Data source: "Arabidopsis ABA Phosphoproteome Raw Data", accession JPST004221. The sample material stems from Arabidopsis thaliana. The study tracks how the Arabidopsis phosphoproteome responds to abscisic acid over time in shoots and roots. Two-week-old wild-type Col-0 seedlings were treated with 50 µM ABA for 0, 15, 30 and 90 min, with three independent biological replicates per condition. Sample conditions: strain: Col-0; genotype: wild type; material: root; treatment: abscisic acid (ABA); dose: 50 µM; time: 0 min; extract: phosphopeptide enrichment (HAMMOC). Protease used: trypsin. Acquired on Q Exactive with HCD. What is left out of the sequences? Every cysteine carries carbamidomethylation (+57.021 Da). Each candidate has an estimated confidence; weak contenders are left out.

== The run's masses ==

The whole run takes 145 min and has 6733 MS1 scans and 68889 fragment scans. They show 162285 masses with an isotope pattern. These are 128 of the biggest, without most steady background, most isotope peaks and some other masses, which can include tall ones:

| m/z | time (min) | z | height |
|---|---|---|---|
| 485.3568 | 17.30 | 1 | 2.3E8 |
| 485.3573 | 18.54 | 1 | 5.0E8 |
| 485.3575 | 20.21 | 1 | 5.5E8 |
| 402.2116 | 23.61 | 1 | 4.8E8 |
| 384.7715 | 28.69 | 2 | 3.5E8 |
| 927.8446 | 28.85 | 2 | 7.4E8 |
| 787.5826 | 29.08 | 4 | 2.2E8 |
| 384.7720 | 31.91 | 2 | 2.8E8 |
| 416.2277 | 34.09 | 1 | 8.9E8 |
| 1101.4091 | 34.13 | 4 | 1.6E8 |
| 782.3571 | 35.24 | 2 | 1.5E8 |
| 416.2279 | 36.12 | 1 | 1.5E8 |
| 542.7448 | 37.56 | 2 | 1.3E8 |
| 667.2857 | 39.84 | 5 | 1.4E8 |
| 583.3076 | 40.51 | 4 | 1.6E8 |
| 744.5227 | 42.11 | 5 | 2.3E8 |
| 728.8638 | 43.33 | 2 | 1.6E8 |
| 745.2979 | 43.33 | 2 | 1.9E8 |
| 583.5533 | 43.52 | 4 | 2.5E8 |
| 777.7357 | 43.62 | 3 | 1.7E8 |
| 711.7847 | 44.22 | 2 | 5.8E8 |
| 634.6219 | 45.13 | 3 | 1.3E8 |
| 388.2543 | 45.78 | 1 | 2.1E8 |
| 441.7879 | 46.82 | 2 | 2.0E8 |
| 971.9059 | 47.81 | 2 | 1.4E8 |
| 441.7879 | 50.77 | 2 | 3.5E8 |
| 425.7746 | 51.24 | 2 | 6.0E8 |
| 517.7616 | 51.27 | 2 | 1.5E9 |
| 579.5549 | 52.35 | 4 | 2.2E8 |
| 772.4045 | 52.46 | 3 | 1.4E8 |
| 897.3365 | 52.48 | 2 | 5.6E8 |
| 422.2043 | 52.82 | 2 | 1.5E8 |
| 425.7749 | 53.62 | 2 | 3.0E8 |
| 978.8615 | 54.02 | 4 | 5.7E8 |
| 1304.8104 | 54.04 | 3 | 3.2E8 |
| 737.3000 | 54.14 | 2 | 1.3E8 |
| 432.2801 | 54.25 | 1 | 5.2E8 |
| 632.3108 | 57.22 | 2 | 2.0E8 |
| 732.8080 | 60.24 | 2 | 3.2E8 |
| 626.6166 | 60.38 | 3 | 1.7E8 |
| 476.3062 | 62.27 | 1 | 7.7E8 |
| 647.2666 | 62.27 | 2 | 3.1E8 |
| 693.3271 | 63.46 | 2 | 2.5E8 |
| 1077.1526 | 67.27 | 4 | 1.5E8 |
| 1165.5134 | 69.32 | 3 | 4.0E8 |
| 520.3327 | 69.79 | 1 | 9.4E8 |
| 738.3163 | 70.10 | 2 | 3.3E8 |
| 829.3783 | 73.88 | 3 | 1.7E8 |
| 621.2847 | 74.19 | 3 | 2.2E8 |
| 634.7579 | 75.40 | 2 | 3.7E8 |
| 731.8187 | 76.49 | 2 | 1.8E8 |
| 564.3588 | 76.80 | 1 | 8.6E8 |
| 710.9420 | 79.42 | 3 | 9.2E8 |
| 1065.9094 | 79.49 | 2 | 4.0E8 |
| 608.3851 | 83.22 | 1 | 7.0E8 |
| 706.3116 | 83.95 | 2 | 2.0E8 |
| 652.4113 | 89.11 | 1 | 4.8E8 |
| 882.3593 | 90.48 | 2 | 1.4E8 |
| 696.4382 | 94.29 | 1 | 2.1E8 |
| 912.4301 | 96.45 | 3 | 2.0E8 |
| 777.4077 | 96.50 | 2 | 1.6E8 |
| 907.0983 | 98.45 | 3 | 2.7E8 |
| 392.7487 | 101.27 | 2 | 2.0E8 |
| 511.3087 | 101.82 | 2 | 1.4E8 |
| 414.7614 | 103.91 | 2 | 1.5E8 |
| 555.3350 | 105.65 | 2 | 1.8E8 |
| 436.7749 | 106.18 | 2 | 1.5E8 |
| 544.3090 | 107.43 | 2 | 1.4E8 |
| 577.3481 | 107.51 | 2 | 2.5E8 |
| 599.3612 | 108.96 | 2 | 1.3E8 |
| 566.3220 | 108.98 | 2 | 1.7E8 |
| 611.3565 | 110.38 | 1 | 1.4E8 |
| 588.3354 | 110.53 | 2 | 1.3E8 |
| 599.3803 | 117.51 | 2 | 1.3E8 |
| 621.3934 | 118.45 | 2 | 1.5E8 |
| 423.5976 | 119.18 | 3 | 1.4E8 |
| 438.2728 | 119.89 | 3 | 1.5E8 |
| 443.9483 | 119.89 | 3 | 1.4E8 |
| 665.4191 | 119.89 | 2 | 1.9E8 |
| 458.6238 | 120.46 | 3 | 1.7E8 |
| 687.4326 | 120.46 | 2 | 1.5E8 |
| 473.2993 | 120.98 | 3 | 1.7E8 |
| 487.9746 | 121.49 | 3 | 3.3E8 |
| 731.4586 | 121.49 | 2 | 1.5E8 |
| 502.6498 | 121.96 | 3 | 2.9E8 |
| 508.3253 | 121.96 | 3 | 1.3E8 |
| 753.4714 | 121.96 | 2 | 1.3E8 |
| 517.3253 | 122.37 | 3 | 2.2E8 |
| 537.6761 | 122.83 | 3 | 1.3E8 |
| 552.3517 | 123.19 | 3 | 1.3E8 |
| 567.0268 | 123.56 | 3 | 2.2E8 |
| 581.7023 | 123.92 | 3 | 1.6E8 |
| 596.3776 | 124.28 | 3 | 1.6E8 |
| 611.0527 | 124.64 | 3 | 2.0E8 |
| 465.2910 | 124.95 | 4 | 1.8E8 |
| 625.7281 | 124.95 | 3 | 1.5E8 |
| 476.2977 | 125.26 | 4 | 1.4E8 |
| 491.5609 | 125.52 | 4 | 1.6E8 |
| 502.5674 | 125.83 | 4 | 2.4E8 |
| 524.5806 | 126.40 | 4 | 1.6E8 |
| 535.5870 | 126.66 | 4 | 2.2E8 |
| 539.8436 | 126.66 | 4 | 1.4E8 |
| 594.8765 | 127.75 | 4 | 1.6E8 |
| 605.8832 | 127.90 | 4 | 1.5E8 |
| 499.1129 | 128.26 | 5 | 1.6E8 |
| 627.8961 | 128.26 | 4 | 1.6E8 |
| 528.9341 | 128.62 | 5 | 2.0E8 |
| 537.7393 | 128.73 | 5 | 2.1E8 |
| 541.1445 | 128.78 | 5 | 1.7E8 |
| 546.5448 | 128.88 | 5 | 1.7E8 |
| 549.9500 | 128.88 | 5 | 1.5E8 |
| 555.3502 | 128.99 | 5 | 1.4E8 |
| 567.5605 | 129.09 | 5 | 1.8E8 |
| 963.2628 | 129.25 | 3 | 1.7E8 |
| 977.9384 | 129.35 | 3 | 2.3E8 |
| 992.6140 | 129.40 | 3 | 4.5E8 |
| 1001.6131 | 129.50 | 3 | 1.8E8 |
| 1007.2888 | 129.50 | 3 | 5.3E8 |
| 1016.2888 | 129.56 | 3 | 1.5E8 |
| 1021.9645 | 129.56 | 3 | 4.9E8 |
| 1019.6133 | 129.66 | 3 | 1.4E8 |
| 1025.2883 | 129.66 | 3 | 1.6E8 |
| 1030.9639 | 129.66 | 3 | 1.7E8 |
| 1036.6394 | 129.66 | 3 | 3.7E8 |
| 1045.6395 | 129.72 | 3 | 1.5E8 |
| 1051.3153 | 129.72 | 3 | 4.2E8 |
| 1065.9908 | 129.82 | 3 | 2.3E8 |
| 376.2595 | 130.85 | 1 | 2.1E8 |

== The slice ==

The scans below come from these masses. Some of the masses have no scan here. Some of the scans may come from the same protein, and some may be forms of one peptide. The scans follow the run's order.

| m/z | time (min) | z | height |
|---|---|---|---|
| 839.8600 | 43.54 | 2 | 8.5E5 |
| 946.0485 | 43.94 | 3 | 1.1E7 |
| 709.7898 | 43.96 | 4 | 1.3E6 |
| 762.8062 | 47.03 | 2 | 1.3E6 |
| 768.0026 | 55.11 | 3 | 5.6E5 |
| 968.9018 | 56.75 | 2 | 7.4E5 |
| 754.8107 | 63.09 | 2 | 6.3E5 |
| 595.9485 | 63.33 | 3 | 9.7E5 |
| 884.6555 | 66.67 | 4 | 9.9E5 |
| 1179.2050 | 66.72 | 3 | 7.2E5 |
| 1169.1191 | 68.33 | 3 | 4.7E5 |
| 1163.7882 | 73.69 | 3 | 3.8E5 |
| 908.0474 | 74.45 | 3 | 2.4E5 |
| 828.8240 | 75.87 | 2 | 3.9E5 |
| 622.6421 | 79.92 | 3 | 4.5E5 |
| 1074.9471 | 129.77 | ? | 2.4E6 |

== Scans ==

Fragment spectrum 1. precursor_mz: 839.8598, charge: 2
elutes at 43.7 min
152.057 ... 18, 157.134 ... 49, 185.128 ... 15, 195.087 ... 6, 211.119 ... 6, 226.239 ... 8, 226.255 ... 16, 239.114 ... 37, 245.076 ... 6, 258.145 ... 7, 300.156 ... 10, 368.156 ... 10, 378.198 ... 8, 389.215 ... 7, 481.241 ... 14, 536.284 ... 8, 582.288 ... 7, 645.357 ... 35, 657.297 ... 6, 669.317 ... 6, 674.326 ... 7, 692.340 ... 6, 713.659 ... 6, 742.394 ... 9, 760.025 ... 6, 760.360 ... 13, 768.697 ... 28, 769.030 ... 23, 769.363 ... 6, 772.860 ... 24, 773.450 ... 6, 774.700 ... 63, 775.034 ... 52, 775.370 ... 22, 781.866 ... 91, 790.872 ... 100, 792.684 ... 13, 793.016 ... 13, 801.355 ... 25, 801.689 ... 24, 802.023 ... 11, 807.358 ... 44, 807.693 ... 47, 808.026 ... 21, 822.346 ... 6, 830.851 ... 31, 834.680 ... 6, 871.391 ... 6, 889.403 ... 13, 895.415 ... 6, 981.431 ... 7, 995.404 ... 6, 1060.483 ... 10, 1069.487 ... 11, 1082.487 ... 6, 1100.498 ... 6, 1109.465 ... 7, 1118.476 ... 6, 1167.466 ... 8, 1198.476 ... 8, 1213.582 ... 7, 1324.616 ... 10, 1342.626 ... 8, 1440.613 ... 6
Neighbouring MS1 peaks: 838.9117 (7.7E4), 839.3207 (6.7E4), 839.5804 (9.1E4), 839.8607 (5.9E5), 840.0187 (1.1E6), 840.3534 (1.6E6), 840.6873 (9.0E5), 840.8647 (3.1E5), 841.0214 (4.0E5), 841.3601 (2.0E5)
Identified fragments: prec-H3PO4^2+ (790.872) | b2 (239.114) | prec-H2O^2+ (830.851) | b4 (481.241) | b8 (889.403) | b3 (368.156) | y10 (1198.476) | y12-H3PO4 (1342.626) | y4 (536.284) | b5 (582.288) | y2-NH3 (258.145) | y11-H3PO4 (1213.582) | y3 (389.215) | y6-H3PO4 (692.340) | y12 (1440.613) | y10-H3PO4 (1100.498) | b8-H2O (871.391) | a2 (211.119) | b6 (669.317)
First choice: HTELTSGYSS(+79.97)FNQK
Probability: 0.50
Close rivals: HTELTSGYS(+79.97)SFNQK (confidence 0.50)
Too few site-determining ions to place the modification firmly.

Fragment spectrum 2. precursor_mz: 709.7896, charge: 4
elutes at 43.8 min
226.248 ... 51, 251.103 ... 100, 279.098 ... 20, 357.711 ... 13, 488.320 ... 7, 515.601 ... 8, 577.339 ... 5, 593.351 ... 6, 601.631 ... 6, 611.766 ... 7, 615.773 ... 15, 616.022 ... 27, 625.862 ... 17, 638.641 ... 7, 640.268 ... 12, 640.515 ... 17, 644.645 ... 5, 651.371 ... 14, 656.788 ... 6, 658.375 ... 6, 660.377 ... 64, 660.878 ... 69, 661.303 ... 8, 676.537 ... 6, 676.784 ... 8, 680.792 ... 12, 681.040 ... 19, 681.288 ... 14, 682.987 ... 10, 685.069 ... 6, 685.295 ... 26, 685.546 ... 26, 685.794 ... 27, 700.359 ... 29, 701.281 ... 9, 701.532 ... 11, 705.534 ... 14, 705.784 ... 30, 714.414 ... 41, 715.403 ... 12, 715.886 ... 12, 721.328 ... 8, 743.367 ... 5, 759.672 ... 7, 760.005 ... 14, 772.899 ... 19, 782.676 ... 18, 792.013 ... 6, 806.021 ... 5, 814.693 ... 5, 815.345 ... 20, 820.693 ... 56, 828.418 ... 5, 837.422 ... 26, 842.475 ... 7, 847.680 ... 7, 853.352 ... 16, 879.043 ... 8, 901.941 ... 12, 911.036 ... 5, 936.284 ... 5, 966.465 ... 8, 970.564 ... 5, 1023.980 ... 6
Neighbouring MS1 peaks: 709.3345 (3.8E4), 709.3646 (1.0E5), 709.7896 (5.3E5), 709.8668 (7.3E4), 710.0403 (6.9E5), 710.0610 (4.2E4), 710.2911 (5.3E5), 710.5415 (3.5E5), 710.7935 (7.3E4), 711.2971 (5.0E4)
Identified fragments: a2 (251.103) | y6 (714.414) | prec-NH3^4+ 13C (705.784) | prec-H3PO4^4+ 13C2 (685.794) | y14^2+ (837.422) | prec-H3PO4^4+ (685.295) | prec-H3PO4^4+ 13C (685.546) | b2 (279.098) | y20^3+ (815.345) | y13^2+ (772.899) | y21^4+ 13C (640.515) | y21^3+ (853.352) | prec-NH3^4+ (705.534) | y19^3+ 13C (760.005) | y6^2+ (357.711) | y21^4+ (640.268) | y15^2+ (901.941) | y17^3+ (682.987) | y18^3+ (721.328) | y13^3+ (515.601) | y16^2+ (966.465) | y7 (842.475) | y4 (488.320) | y19^3+ (759.672) | y10^2+ (593.351) | y15^3+ (601.631) | y17^2+ (1023.980) | y14-H2O^2+ (828.418) | y16^3+ (644.645) | y8 (970.564) | b8-H3PO4 (936.284)
First choice: DYNS(+79.97)DDDEEEDDESKKQPEVTIR
Probability: 0.98

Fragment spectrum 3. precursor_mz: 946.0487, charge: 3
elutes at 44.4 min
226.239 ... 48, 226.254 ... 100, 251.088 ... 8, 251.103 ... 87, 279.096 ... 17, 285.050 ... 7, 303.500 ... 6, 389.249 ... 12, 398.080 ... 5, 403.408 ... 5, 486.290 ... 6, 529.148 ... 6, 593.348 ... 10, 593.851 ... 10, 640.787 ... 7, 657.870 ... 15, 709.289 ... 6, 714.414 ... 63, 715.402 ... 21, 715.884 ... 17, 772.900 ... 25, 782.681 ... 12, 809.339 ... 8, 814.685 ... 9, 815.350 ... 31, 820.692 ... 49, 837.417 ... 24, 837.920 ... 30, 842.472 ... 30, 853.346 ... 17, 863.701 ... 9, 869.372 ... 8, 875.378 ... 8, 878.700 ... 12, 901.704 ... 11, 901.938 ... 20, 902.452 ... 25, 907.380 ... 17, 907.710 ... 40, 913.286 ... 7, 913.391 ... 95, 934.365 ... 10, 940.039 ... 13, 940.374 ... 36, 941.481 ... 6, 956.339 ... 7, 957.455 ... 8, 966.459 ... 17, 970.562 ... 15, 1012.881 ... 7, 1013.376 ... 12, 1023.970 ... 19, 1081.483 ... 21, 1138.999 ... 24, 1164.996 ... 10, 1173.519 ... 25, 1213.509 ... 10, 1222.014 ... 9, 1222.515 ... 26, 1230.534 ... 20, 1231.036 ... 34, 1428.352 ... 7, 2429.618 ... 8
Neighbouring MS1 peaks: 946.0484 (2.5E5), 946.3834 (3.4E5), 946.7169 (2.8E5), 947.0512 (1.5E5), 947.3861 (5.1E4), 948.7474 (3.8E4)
Same neutral mass as scan 2, at another charge. Recurring here: scan 2's y8, y10^2+, y13^2+, y14^2+, y15^2+, y16^2+, y17^2+ and y21^3+.
Identified fragments: prec-H3PO4^3+ (913.391) | a2 (251.103) | y6 (714.414) | prec-NH3^3+ (940.374) | y21-H3PO4^2+ 13C (1231.036) | y7 (842.472) | y14^2+ 13C (837.920) | y20-H3PO4^2+ (1173.519) | y13^2+ (772.900) | y14^2+ (837.417) | y19^2+ (1138.999) | y18^2+ (1081.483) | y15^2+ (901.938) | y21-H3PO4^2+ (1230.534) | y17^2+ (1023.970) | y21^3+ (853.346) | b2 (279.096) | y16^2+ (966.459) | y11^2+ (657.870) | y8 (970.562) | prec-H2O^3+ (940.039) | b17-H3PO4^2+ 13C (1013.376) | y3 (389.249) | y10^2+ 13C (593.851) | y10^2+ (593.348) | y16-H2O^2+ (957.455) | b17-H3PO4^2+ (1012.881)
First choice: DYNS(+79.97)DDDEEEDDESKKQPEVTIR
Probability: 0.99

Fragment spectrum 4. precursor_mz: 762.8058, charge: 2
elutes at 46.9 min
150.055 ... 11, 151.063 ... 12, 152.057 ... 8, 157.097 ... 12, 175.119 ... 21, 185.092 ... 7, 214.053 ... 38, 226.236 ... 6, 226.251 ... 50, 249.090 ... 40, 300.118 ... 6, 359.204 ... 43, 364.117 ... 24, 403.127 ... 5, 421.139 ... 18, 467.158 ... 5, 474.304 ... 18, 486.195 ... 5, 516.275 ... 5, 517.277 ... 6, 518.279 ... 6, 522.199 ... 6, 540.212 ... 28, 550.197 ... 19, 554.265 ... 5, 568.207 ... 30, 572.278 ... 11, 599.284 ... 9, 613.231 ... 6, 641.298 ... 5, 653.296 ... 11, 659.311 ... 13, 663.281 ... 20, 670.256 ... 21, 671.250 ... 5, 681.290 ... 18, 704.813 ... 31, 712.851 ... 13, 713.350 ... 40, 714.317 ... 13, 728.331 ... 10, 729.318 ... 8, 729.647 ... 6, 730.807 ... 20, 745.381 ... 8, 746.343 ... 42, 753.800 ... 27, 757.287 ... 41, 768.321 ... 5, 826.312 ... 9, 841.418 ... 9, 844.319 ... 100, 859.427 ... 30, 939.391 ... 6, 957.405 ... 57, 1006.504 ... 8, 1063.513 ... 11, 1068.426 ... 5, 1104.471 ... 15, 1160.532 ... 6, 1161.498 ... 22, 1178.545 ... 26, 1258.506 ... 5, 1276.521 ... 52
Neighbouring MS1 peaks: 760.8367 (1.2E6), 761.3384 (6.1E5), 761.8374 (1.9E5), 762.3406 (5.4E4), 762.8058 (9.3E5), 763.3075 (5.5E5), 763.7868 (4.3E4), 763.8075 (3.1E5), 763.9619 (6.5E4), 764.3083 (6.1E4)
Identified fragments: y8 (844.319) | y9 (957.405) | y12 (1276.521) | y3 (359.204) | y8-H3PO4 (746.343) | y7 (757.287) | b2 (249.090) | y9-H3PO4 (859.427) | b5 (568.207) | a5 (540.212) | prec-H2O^2+ (753.800) | y12-H3PO4 (1178.545) | b3 (364.117) | y11 (1161.498) | y1 (175.119) | y6 (670.256) | prec-CH4SO^2+ (730.807) | b6-H2O (663.281) | b5-H2O (550.197) | b6 (681.290) | b4 (421.139) | y10 (1104.471) | y7-H3PO4 (659.311) | y6-H3PO4 (572.278) | a6 (653.296) | y11-H3PO4 (1063.513) | y8-H2O (826.312) | y10-H3PO4 (1006.504) | b2-CH4SO (185.092) | y5 (613.231) | y9-H2O (939.391) | b3-CH4SO (300.118) | b7 (768.321) | b4-H2O (403.127) | y12-H2O (1258.506) | b11-H3PO4 (1068.426) | M(+15.99)DGF internal (467.158)
First choice: TM(+15.99)DGFLSSGSS(+79.97)PSR
Probability: 0.85
Close rivals: TM(+15.99)DGFLSSGS(+79.97)SPSR (confidence 0.10)
Too few site-determining ions to place the modification firmly.

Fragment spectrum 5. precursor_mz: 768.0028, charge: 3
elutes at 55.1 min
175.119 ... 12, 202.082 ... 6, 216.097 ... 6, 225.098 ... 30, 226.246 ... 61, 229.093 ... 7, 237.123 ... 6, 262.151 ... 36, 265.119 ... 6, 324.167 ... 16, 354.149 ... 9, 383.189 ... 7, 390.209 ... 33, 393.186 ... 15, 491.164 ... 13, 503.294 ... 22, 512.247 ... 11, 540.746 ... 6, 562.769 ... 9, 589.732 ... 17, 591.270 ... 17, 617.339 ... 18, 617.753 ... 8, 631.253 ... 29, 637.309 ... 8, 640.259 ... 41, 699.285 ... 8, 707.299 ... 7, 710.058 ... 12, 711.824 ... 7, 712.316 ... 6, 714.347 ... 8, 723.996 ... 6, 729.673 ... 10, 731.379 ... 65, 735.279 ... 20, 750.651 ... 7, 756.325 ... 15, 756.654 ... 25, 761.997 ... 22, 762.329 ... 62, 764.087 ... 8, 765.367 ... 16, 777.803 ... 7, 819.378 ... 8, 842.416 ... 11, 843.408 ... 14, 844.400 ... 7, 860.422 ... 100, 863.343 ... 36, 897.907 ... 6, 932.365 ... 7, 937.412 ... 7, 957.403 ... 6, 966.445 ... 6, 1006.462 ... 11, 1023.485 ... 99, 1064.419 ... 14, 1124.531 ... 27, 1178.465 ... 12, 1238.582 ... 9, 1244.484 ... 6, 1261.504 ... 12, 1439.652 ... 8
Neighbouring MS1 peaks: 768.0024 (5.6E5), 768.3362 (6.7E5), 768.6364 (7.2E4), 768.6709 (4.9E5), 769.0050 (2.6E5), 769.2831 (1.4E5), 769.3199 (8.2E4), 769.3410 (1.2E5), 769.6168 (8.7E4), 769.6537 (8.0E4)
Identified fragments: -
First choice: unknown

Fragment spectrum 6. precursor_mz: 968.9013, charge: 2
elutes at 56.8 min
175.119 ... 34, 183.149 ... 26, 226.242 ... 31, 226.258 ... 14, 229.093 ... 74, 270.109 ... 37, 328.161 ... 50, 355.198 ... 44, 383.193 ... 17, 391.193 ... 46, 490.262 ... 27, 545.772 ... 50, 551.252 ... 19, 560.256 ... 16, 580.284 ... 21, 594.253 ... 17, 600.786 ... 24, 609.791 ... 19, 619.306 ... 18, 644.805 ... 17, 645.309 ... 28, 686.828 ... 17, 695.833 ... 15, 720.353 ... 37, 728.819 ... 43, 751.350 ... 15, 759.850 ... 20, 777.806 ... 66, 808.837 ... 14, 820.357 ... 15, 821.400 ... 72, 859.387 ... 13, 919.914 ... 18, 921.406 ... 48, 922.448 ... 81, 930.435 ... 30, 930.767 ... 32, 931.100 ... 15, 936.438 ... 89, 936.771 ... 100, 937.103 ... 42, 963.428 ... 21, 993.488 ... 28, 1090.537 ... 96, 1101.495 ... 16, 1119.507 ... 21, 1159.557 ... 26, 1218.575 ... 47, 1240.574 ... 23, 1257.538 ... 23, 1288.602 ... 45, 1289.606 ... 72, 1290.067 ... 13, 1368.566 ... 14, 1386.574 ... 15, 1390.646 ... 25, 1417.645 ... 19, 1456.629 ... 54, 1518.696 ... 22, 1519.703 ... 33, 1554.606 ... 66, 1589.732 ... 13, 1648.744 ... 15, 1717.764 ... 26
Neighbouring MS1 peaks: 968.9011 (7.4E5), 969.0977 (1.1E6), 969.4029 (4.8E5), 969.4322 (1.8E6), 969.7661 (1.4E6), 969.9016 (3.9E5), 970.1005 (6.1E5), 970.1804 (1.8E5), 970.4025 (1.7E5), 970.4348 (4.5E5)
Identified fragments: y16 (1554.606) | y16^2+ (777.806) | y16-H3PO4 (1456.629) | a4 (355.198) | y16-H3PO4^2+ (728.819) | b3 (270.109) | y1 (175.119) | prec-H3PO4^2+ (919.914) | b4 (383.193)
First choice: DGPIPEDSEAGGS(+79.97)GGGIGER
Probability: 0.35
Close rivals: DGPIPEDS(+79.97)EAGGSGGGIGER (confidence 0.25); none of these (confidence 0.40)
Too few site-determining ions to place the modification firmly.

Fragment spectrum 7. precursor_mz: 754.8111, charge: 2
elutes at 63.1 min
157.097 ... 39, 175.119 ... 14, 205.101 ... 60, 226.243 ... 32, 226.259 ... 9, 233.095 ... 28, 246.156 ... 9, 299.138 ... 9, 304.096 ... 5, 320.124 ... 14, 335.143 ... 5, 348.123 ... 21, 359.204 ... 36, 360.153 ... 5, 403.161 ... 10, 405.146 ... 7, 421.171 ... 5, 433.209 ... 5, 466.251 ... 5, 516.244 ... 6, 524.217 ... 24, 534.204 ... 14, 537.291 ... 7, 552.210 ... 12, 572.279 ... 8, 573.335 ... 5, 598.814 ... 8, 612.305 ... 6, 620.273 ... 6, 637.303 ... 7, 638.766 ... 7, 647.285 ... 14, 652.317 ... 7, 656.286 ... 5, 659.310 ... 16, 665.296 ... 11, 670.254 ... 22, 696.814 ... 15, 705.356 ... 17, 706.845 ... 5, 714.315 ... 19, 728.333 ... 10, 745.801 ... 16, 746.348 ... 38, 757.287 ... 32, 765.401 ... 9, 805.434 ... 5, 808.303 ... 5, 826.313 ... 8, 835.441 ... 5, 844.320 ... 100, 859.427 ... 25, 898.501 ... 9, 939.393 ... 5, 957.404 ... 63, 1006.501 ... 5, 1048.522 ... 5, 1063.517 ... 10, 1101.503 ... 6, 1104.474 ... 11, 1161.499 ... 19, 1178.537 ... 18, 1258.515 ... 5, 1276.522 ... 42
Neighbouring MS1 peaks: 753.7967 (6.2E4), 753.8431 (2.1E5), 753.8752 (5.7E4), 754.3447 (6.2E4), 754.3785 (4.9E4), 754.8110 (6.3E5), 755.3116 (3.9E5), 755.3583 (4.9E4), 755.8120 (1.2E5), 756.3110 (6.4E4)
Compared with scan 4, the neutral mass is about 15.99 Da lighter. The peaks in common include that scan's y3, y6, y7, y8, y9, y10, y11 and y12. Shifted by that mass: scan 4's b2 to 233.095, b3 to 348.123, b4 to 405.146, b5 to 552.210, b6 to 665.296.
Identified fragments: y8 (844.320) | y9 (957.404) | a2 (205.101) | y12 (1276.522) | y8-H3PO4 (746.348) | y3 (359.204) | y7 (757.287) | b2 (233.095) | y9-H3PO4 (859.427) | a5 (524.217) | y6 (670.254) | b3 (348.123) | y11 (1161.499) | y12-H3PO4 (1178.537) | prec-H2O^2+ (745.801) | y7-H3PO4 (659.310) | y1 (175.119) | b5-H2O (534.204) | b6-H2O (647.285) | a3 (320.124) | b5 (552.210) | y10 (1104.474) | b6 (665.296) | y11-H3PO4 (1063.517) | y8-H2O (826.313) | y6-H3PO4 (572.279) | b4 (405.146) | a6 (637.303) | y12^2+ (638.766) | DGFL internal (433.209) | y10-H3PO4 (1006.501) | y9-H2O (939.393) | y12-H2O (1258.515) | MDG internal (304.096)
First choice: TMDGFLSSGSS(+79.97)PSR
Probability: 0.90
Close rivals: TMDGFLSSGS(+79.97)SPSR (confidence 0.05)
Too few site-determining ions to place the modification firmly.

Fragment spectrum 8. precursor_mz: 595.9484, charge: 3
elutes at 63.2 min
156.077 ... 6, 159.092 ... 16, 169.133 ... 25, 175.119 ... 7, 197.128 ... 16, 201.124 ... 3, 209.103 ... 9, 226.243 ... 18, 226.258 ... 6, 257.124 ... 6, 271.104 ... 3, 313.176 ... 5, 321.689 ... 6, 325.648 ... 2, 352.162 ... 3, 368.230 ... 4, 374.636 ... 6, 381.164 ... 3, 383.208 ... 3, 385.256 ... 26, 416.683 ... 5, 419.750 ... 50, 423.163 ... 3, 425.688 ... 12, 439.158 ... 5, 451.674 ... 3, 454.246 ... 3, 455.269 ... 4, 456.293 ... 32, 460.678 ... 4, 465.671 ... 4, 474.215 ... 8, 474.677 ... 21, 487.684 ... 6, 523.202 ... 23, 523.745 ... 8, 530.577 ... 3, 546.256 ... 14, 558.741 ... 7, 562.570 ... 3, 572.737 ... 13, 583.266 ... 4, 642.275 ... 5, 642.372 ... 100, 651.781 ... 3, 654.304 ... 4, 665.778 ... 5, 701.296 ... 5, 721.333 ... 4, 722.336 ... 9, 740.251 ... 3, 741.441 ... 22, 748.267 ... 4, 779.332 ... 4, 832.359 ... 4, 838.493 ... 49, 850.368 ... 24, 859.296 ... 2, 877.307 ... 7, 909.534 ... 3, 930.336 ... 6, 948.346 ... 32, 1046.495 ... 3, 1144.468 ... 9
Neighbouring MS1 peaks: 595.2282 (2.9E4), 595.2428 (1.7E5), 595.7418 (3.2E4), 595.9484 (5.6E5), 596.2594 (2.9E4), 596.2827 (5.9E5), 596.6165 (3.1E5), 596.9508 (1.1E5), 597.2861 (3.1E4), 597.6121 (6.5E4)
Identified fragments: y5 (642.372) | y7^2+ (419.750) | y7 (838.493) | b8 (948.346) | y4 (456.293) | y3 (385.256) | PV-CO internal (169.133) | b8-H3PO4 (850.368) | b9^2+ (523.202) | y6 (741.441) | b8^2+ (474.677) | PV internal (197.128) | immonium W (159.092) | b10^2+ (572.737) | b8-H3PO4^2+ (425.688) | b2 (209.103) | b10 (1144.468) | b9-H3PO4^2+ (474.215) | b10-H3PO4^2+ (523.745) | b7 (877.307) | y1 (175.119) | b6^2+ (374.636) | b8-H2O (930.336) | y5^2+ (321.689) | b12^2+ (701.296) | b7^2+ (439.158) | b11^2+ (665.778) | y5-NH3^2+ (313.176) | y8^2+ (455.269) | b7-H3PO4 (779.332) | b8-H2O^2+ (465.671) | y3-NH3 (368.230) | b6 (748.267) | b10-H3PO4 (1046.495) | APVW internal (454.246) | y8 (909.534) | PVW internal (383.208) | b7-H2O (859.296) | b6-H3PO4^2+ (325.648)
First choice: AHKS(+79.97)EDEAPVWAPLR
Probability: 0.99

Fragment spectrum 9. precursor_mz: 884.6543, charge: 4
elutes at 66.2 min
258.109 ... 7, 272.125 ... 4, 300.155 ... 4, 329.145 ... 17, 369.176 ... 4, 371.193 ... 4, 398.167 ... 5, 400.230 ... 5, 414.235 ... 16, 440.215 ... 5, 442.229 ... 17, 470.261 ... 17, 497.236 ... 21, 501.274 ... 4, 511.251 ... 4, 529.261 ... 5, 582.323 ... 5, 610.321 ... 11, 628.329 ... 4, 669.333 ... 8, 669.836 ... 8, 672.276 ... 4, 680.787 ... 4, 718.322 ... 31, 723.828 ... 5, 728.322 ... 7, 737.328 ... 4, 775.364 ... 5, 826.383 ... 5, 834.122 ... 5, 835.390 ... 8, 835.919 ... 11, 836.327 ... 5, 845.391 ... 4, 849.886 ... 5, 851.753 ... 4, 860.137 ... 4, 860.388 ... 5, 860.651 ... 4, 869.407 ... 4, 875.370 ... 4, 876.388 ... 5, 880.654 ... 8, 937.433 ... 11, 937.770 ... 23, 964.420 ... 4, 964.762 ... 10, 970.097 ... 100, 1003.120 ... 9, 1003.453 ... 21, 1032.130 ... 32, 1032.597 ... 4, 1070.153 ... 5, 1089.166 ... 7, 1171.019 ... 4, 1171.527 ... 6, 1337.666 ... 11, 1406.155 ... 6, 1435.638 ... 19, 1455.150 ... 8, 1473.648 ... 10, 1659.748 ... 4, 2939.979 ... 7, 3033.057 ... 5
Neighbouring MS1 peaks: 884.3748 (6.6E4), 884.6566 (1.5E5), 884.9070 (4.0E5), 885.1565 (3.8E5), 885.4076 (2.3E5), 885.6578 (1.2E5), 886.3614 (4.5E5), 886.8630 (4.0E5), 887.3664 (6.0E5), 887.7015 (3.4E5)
Identified fragments: y26^3+ (970.097) | y28^3+ (1032.130) | y12^2+ (718.322) | y27^3+ 13C (1003.453) | y8^2+ (497.236) | y12 (1435.638) | b5 (442.229) | b4 (329.145) | y4 (470.261) | a5 (414.235) | y12-H3PO4 (1337.666) | b10-NH3 (937.433) | b7-H2O (610.321) | y27^3+ (1003.120) | y12-H3PO4^2+ 13C (669.836) | y12-H3PO4^2+ (669.333) | AEG internal (258.109) | b6 (529.261) | y15-NH3^2+ (860.388) | b7 (628.329) | AEGI internal (371.193) | b3 (272.125) | b6-H2O (511.251) | EGI internal (300.155)
First choice: AAEGISVPDNSQGQSDKDTSIPETDEKVS(+79.97)PPEK
Probability: 0.90

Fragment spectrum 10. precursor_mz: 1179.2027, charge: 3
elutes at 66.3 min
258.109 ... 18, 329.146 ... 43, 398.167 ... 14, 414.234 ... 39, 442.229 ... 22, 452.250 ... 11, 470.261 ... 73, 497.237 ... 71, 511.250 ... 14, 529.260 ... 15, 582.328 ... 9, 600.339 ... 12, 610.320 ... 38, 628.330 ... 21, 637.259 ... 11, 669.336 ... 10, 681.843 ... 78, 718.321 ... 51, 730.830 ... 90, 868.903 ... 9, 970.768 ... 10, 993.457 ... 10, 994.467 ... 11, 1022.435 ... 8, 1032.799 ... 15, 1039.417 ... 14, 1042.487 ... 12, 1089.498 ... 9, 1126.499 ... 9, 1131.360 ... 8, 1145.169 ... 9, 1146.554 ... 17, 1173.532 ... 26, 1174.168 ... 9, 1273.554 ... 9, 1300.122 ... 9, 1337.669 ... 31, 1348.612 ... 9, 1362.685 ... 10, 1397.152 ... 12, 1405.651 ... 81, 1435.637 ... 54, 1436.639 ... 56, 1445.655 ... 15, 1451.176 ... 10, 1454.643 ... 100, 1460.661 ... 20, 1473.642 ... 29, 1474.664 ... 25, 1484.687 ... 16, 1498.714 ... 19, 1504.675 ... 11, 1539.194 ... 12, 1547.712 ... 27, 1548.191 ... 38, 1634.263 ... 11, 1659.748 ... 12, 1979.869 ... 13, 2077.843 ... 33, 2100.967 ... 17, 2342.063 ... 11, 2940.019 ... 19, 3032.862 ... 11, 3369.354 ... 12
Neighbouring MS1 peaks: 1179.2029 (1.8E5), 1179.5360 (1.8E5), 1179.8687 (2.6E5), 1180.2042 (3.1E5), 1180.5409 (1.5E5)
The same neutral mass as scan 9, at another charge and at about the same time. Recurring here: that scan's b4, b5, b6, b7, y4, y8^2+, y12 and y12^2+.
Identified fragments: y26^2+ (1454.643) | y26-H3PO4^2+ (1405.651) | y4 (470.261) | y8^2+ (497.237) | y12 13C (1436.639) | y12 (1435.637) | y12^2+ (718.321) | b4 (329.146) | a5 (414.234) | b7-H2O (610.320) | y12-H3PO4 (1337.669) | prec-NH3^3+ (1173.532) | b5 (442.229) | b7 (628.330) | y28-H3PO4^2+ (1498.714) | AEG internal (258.109) | prec-H3PO4^3+ (1146.554) | b21 (2100.967) | b29-H3PO4^2+ (1484.687) | b6 (529.260) | b6-H2O (511.250) | a7 (600.339) | y4-H2O (452.250) | y5 (637.259) | y8 13C (994.467) | y12-H3PO4^2+ (669.336) | y8 (993.457) | y15^2+ (868.903)
First choice: AAEGISVPDNSQGQSDKDTSIPETDEKVS(+79.97)PPEK
Probability: 0.90

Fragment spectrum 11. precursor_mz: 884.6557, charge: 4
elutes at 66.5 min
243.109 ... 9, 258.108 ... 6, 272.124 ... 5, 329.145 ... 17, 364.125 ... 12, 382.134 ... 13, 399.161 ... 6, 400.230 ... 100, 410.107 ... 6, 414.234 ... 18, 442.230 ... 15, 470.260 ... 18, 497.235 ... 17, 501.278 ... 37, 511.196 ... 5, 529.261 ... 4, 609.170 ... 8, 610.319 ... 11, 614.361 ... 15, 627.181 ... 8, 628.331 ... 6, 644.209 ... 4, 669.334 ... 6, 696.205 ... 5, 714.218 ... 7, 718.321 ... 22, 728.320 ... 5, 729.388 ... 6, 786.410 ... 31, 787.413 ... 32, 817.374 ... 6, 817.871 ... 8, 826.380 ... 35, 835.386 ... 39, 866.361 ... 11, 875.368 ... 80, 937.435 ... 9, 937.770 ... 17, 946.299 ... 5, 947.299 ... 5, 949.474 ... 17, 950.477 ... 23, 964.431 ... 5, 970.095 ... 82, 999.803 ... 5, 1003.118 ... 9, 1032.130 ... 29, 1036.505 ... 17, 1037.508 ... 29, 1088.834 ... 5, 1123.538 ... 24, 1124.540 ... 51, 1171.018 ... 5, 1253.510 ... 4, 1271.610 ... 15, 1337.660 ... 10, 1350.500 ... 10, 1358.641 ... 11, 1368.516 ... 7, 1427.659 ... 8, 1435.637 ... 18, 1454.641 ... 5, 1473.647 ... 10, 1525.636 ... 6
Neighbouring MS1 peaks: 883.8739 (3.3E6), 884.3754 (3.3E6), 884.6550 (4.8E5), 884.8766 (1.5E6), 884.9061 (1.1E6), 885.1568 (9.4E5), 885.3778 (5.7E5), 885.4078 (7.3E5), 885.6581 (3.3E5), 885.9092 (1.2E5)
Same precursor as scan 9 and at about the same time. Shared peaks include that scan's b7, y4, y8^2+, y12, y12^2+, y26^3+, y27^3+ and y28^3+.
Identified fragments: y26^3+ (970.095) | y28^3+ (1032.130) | y12^2+ (718.321) | a5 (414.234) | y4 (470.260) | y12 (1435.637) | y8^2+ (497.235) | b4 (329.145) | b5 (442.230) | VS(+79.97)P internal (364.125) | b7-H2O (610.319) | y12-H3PO4 (1337.660) | y27^3+ (1003.118) | b7 (628.331) | y12-H3PO4^2+ (669.334) | AEG internal (258.108) | y30^3+ (1088.834) | b3 (272.124) | y26^2+ (1454.641) | b6 (529.261)
First choice: AAEGISVPDNSQGQSDKDTSIPETDEKVS(+79.97)PPEK
Probability: 0.90

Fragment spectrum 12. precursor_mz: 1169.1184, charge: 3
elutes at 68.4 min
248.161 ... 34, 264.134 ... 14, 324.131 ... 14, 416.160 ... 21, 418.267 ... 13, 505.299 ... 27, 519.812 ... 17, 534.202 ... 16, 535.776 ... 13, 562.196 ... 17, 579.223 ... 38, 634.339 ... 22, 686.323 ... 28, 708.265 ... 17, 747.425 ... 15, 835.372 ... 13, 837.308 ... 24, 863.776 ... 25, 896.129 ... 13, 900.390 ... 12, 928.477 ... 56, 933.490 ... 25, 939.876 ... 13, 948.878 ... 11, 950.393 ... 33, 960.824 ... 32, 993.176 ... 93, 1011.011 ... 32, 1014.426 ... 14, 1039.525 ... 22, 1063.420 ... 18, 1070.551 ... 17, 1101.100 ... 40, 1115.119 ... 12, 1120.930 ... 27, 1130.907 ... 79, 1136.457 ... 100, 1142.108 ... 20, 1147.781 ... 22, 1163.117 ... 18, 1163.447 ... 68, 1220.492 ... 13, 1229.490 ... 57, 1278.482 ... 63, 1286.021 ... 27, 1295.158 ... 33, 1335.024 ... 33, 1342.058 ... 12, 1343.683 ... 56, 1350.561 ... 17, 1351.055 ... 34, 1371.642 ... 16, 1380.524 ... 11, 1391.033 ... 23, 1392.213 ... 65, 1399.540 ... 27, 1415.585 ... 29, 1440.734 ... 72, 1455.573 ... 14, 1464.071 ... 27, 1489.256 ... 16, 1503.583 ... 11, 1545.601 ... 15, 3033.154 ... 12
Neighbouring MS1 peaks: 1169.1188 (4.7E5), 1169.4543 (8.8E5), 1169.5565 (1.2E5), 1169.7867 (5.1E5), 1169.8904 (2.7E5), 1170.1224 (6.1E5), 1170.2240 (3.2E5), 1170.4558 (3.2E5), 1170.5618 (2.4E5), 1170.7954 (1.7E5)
Identified fragments: b10 (1136.457) | prec-NH3^3+ (1163.447) | y23^2+ (1278.482) | y23-H3PO4^2+ (1229.490) | y29^3+ (1101.100) | b5 (579.223) | y25-H3PO4^2+ 13C (1351.055) | y2 (248.161) | b8 (950.393) | y24^2+ (1335.024) | y13^2+ (686.323) | y20^2+ (1120.930) | y26^2+ (1464.071) | y5 (505.299) | y25^2+ (1399.540) | y9 (933.490) | b7 (837.308) | y25-NH3^2+ (1391.033) | prec-CH4SO^3+ (1147.781) | y6 (634.339) | b4 (416.160) | prec-H2O^3+ (1163.117) | y19^2+ (1063.420) | b5-NH3 (562.196) | y10 (1070.551) | b6 (708.265) | y25-H3PO4^2+ (1350.561) | y13 (1371.642) | y7 (747.425) | y27^2+ (1545.601) | HGE internal (324.131) | y19-H3PO4^2+ (1014.426) | y17-H2O^2+ (939.876) | y16-H3PO4^2+ (835.372) | y10^2+ (535.776) | y4 (418.267) | y17^2+ (948.878) | b12 (1380.524)
First choice: M(+15.99)GPNYEEIGEEDNDENS(+79.97)DGEDHGEIESGITK
Probability: 0.99

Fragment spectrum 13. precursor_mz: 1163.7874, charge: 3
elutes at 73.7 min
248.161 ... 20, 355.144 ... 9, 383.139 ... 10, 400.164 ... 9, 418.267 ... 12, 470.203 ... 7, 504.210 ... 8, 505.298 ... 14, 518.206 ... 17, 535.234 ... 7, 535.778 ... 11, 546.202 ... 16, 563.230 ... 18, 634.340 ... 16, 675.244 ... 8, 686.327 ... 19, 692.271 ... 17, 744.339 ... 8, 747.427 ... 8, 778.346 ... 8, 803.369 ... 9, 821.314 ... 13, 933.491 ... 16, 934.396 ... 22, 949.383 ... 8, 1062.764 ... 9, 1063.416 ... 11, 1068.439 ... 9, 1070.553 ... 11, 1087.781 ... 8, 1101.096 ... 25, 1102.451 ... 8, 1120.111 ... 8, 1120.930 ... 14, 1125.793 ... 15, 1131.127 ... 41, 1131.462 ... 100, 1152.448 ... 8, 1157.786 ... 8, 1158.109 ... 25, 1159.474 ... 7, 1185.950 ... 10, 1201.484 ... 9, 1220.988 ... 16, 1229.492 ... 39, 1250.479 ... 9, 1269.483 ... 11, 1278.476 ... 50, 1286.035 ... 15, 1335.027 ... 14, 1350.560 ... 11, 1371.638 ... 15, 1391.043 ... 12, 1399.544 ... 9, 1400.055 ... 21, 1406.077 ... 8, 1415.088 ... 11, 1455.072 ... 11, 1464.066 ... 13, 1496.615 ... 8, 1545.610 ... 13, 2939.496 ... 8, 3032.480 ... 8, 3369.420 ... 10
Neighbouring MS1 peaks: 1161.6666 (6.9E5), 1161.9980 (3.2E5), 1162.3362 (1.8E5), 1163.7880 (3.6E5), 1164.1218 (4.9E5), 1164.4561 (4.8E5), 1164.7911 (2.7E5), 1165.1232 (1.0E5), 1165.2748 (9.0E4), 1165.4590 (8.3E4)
Relative to scan 12, this peptide measures about 15.99 Da lighter. The peaks in common include scan 12's y19^2+, y20^2+, y23^2+, y24^2+, y25^2+, y26^2+, y27^2+ and y29^3+. Moved by the same mass: that scan's b4 to 400.164, b5 to 563.230, b6 to 692.271, b7 to 821.314, b8 to 934.396.
Identified fragments: prec-H3PO4^3+ 13C (1131.462) | y23^2+ (1278.476) | prec-H3PO4^3+ (1131.127) | y23-H3PO4^2+ (1229.492) | prec-NH3^3+ (1158.109) | y29^3+ (1101.096) | b8 (934.396) | y25^2+ 13C (1400.055) | y2 (248.161) | y13^2+ (686.327) | b5 (563.230) | b6 (692.271) | y6 (634.340) | b5-NH3 (546.202) | y9 (933.491) | y13 (1371.638) | y24-H3PO4^2+ (1286.035) | y24^2+ (1335.027) | y5 (505.298) | y20^2+ (1120.930) | y26^2+ (1464.066) | y27^2+ (1545.610) | b7 (821.314) | y4 (418.267) | y25-NH3^2+ (1391.043) | y19^2+ (1063.416) | y10^2+ (535.778) | y26-H3PO4^2+ (1415.088) | y26-H2O^2+ (1455.072) | y10 (1070.553) | y25-H3PO4^2+ (1350.560) | y23-H2O^2+ (1269.483) | b4-NH3 (383.139) | b4 (400.164) | y25^2+ (1399.544) | PNYE internal (504.210) | prec-H2O^3+ (1157.786) | y7 (747.427) | y15-H3PO4^2+ (778.346) | y30^3+ (1120.111) | y27-H3PO4^2+ (1496.615) | b6-NH3 (675.244) | b10-H2O (1102.451) | a5 (535.234)
First choice: MGPNYEEIGEEDNDENS(+79.97)DGEDHGEIESGITK
Probability: 0.99

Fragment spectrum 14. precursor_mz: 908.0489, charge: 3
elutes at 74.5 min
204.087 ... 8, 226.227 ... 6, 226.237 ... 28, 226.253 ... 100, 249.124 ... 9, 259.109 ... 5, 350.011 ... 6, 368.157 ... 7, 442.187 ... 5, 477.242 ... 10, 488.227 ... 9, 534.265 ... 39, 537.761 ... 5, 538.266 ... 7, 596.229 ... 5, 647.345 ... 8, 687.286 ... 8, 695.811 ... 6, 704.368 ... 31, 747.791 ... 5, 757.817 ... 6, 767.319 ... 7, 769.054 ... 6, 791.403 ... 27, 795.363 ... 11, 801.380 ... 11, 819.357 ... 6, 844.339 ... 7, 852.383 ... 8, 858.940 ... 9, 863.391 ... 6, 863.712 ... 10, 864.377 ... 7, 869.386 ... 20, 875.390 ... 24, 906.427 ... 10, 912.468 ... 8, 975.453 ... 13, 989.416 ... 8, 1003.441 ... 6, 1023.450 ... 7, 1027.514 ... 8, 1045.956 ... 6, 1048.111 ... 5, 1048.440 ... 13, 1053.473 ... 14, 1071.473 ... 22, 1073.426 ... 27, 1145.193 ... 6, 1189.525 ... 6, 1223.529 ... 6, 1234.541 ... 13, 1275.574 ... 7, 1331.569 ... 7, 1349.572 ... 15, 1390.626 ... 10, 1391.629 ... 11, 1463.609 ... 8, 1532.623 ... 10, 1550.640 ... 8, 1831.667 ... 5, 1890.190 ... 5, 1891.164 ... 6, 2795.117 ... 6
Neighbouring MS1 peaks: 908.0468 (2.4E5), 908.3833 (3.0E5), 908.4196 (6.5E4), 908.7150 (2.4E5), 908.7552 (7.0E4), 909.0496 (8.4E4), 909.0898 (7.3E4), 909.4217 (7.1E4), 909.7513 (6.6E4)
Identified fragments: y5 (534.265) | y7 (704.368) | y8 (791.403) | y10 (1073.426) | prec-H3PO4^3+ (875.390) | b9 (1071.473) | b11 (1349.572) | b9-H2O (1053.473) | y10-H3PO4 (975.453) | b10 (1234.541) | y15-H3PO4 13C (1391.629) | y4 (477.242) | y15-H3PO4 (1390.626) | b14-H2O (1532.623) | y9 (906.427) | a2 (249.124) | y10-H3PO4^2+ (488.227) | y6 (647.345) | b19-H3PO4^2+ (989.416) | y14^2+ (687.286) | b14 (1550.640) | b13 (1463.609) | b14-NH3^2+ (767.319) | y14-H3PO4 (1275.574) | b7 (844.339) | y11-H3PO4^2+ 13C (538.266) | b11-H2O (1331.569) | b20-H3PO4^2+ (1045.956) | y23^2+ (1223.529) | y15-H3PO4^2+ (695.811) | b2-H2O (259.109) | y11-H3PO4^2+ (537.761)
First choice: EFSDVHENLYDGGSVS(+79.97)DSGLGSTNR
Probability: 0.99

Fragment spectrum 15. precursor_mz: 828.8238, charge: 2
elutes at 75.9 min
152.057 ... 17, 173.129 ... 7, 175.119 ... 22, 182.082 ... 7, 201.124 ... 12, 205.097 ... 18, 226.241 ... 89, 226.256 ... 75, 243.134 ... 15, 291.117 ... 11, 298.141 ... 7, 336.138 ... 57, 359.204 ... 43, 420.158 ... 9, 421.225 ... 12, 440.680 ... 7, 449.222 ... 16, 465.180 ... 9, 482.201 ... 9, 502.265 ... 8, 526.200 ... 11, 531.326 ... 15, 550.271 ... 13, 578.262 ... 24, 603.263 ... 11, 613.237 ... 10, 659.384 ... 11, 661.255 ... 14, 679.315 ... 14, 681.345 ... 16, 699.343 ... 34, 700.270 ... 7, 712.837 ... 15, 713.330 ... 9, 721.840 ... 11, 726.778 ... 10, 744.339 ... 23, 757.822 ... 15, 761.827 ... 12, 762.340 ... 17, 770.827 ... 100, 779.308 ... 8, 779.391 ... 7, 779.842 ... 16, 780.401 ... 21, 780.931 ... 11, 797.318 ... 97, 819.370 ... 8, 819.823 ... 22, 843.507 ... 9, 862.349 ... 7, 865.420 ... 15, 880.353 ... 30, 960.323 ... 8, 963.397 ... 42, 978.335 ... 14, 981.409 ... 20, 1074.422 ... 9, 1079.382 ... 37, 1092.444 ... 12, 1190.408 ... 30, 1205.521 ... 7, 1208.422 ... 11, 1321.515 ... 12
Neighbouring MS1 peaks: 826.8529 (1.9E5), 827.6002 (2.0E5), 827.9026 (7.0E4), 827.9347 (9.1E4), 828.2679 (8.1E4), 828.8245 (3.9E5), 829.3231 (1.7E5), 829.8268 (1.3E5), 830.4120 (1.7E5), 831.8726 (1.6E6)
Identified fragments: y7 (797.318) | b3 (336.138) | y3 (359.204) | y9 (1079.382) | y7-H3PO4 (699.343) | y10-H2O (1190.408) | y8-H3PO4 (880.353) | b5 (578.262) | y1 (175.119) | prec-H2O^2+ (819.823) | y9-H3PO4 (981.409) | b2 (205.097) | prec-H3PO4^2+ (779.842) | b4 (449.222) | LE internal (243.134) | y8 (978.335) | b6 (679.315) | y11^2+ (661.255) | a5 (550.271) | a4 (421.225) | y11 (1321.515) | y4 (526.200) | y10 (1208.422) | y5 (613.237) | y12^2+ (726.778) | y7-H2O (779.308) | y8-H2O (960.323) | y8-H3PO4^2+ (440.680) | y6 (700.270)
First choice: FGMLETT(+79.97)PSSS(+79.97)PSR
Probability: 0.95

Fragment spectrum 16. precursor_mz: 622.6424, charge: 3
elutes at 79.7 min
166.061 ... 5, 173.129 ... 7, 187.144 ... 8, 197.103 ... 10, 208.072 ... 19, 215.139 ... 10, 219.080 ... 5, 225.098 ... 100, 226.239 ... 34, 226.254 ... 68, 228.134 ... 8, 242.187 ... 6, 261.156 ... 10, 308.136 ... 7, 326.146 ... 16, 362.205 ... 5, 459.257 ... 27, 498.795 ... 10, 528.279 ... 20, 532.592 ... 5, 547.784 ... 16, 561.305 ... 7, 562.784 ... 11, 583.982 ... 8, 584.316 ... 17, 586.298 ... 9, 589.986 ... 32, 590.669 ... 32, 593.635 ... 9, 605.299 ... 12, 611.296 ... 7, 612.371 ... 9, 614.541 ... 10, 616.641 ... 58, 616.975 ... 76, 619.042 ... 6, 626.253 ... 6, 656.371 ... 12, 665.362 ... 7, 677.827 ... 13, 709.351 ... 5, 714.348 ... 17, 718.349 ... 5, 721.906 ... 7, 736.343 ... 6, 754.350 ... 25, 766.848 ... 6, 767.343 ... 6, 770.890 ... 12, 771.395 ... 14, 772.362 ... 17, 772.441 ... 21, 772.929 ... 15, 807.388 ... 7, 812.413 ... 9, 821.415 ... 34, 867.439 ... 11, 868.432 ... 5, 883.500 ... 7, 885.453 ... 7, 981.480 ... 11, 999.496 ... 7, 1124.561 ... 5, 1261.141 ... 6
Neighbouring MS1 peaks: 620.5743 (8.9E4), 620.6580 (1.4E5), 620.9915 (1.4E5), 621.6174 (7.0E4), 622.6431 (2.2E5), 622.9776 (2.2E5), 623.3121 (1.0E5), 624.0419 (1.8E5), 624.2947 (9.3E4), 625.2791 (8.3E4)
Identified fragments: b2 (225.098) | prec-NH3^3+ (616.975) | prec-H2O^3+ (616.641) | y15^2+ (821.415) | prec-H3PO4^3+ (589.986) | y5 (459.257) | y7 (754.350) | y6-H3PO4 (528.279) | b7 (772.362) | y13^2+ (714.348) | b3 (326.146) | y10^2+ (547.784) | y14^2+ 13C (771.395) | y14^2+ (770.890) | y11^2+ (605.299) | y7-H3PO4 (656.371) | y9 (981.480) | y8 (867.439) | TL internal (215.139) | a2 (197.103) | y3 (261.156) | y10-H3PO4^2+ (498.795) | y15-H2O^2+ (812.413) | b5 (586.298) | y16^3+ (593.635) | TL-CO internal (187.144) | LN internal (228.134) | b8 (885.453) | b3-H2O (308.136) | y9-H3PO4 (883.500) | y14-H3PO4^2+ (721.906) | y13-H3PO4^2+ (665.362) | b9 (999.496) | IK internal (242.187) | y7-H2O (736.343) | y6 (626.253) | y4 (362.205)
First choice: SHTLFADLNIKS(+79.97)PTGGK
Probability: 0.99

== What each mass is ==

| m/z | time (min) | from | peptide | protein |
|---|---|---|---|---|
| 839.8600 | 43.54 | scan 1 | HTELTSGYSS(+79.97)FNQK (site uncertain) | ATG1C |
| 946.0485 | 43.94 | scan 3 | DYNS(+79.97)DDDEEEDDESKKQPEVTIR | MIF21.13 |
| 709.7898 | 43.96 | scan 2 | DYNS(+79.97)DDDEEEDDESKKQPEVTIR | MIF21.13 |
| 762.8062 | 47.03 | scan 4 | TM(+15.99)DGFLSSGSS(+79.97)PSR (site uncertain) | ATG1C |
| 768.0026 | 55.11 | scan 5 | no label | - |
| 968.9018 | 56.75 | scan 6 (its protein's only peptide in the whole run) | DGPIPEDSEAGGS(+79.97)GGGIGER (only a guess) | CRK6, if the peptide is right (rests on one peptide) |
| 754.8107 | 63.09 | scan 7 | TMDGFLSSGSS(+79.97)PSR (site uncertain) | ATG1C |
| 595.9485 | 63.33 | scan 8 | AHKS(+79.97)EDEAPVWAPLR | MIF21.13 |
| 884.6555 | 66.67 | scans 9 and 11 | AAEGISVPDNSQGQSDKDTSIPETDEKVS(+79.97)PPEK | hypothetical protein (A0A7G2E7Z7) |
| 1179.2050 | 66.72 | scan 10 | AAEGISVPDNSQGQSDKDTSIPETDEKVS(+79.97)PPEK | hypothetical protein (A0A7G2E7Z7) |
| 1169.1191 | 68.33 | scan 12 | M(+15.99)GPNYEEIGEEDNDENS(+79.97)DGEDHGEIESGITK | MIF21.13 |
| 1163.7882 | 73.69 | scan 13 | MGPNYEEIGEEDNDENS(+79.97)DGEDHGEIESGITK | MIF21.13 |
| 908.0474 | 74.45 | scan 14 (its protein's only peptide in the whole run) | EFSDVHENLYDGGSVS(+79.97)DSGLGSTNR | At1g77220 (rests on one peptide) |
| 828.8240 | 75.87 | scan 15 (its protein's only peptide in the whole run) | FGMLETT(+79.97)PSSS(+79.97)PSR | Uncharacterized protein (A0A178UPJ9) (rests on one peptide) |
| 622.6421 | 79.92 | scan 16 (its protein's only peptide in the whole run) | SHTLFADLNIKS(+79.97)PTGGK | MRF1 (rests on one peptide) |
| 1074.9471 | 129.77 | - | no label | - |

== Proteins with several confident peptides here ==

- Scans 1, 4 and 7: 2 peptides of Serine/threonine-protein kinase ATG1c (ATG1C, F4IRW0). These scans cover residues 286-299 and 358-371 of its 733 residues.
- Scans 2, 3, 8, 12 and 13: 3 peptides of Rrp15p protein (MIF21.13, F4K087). These scans cover residues 61-83, 92-122 and 306-320 of its 356 residues.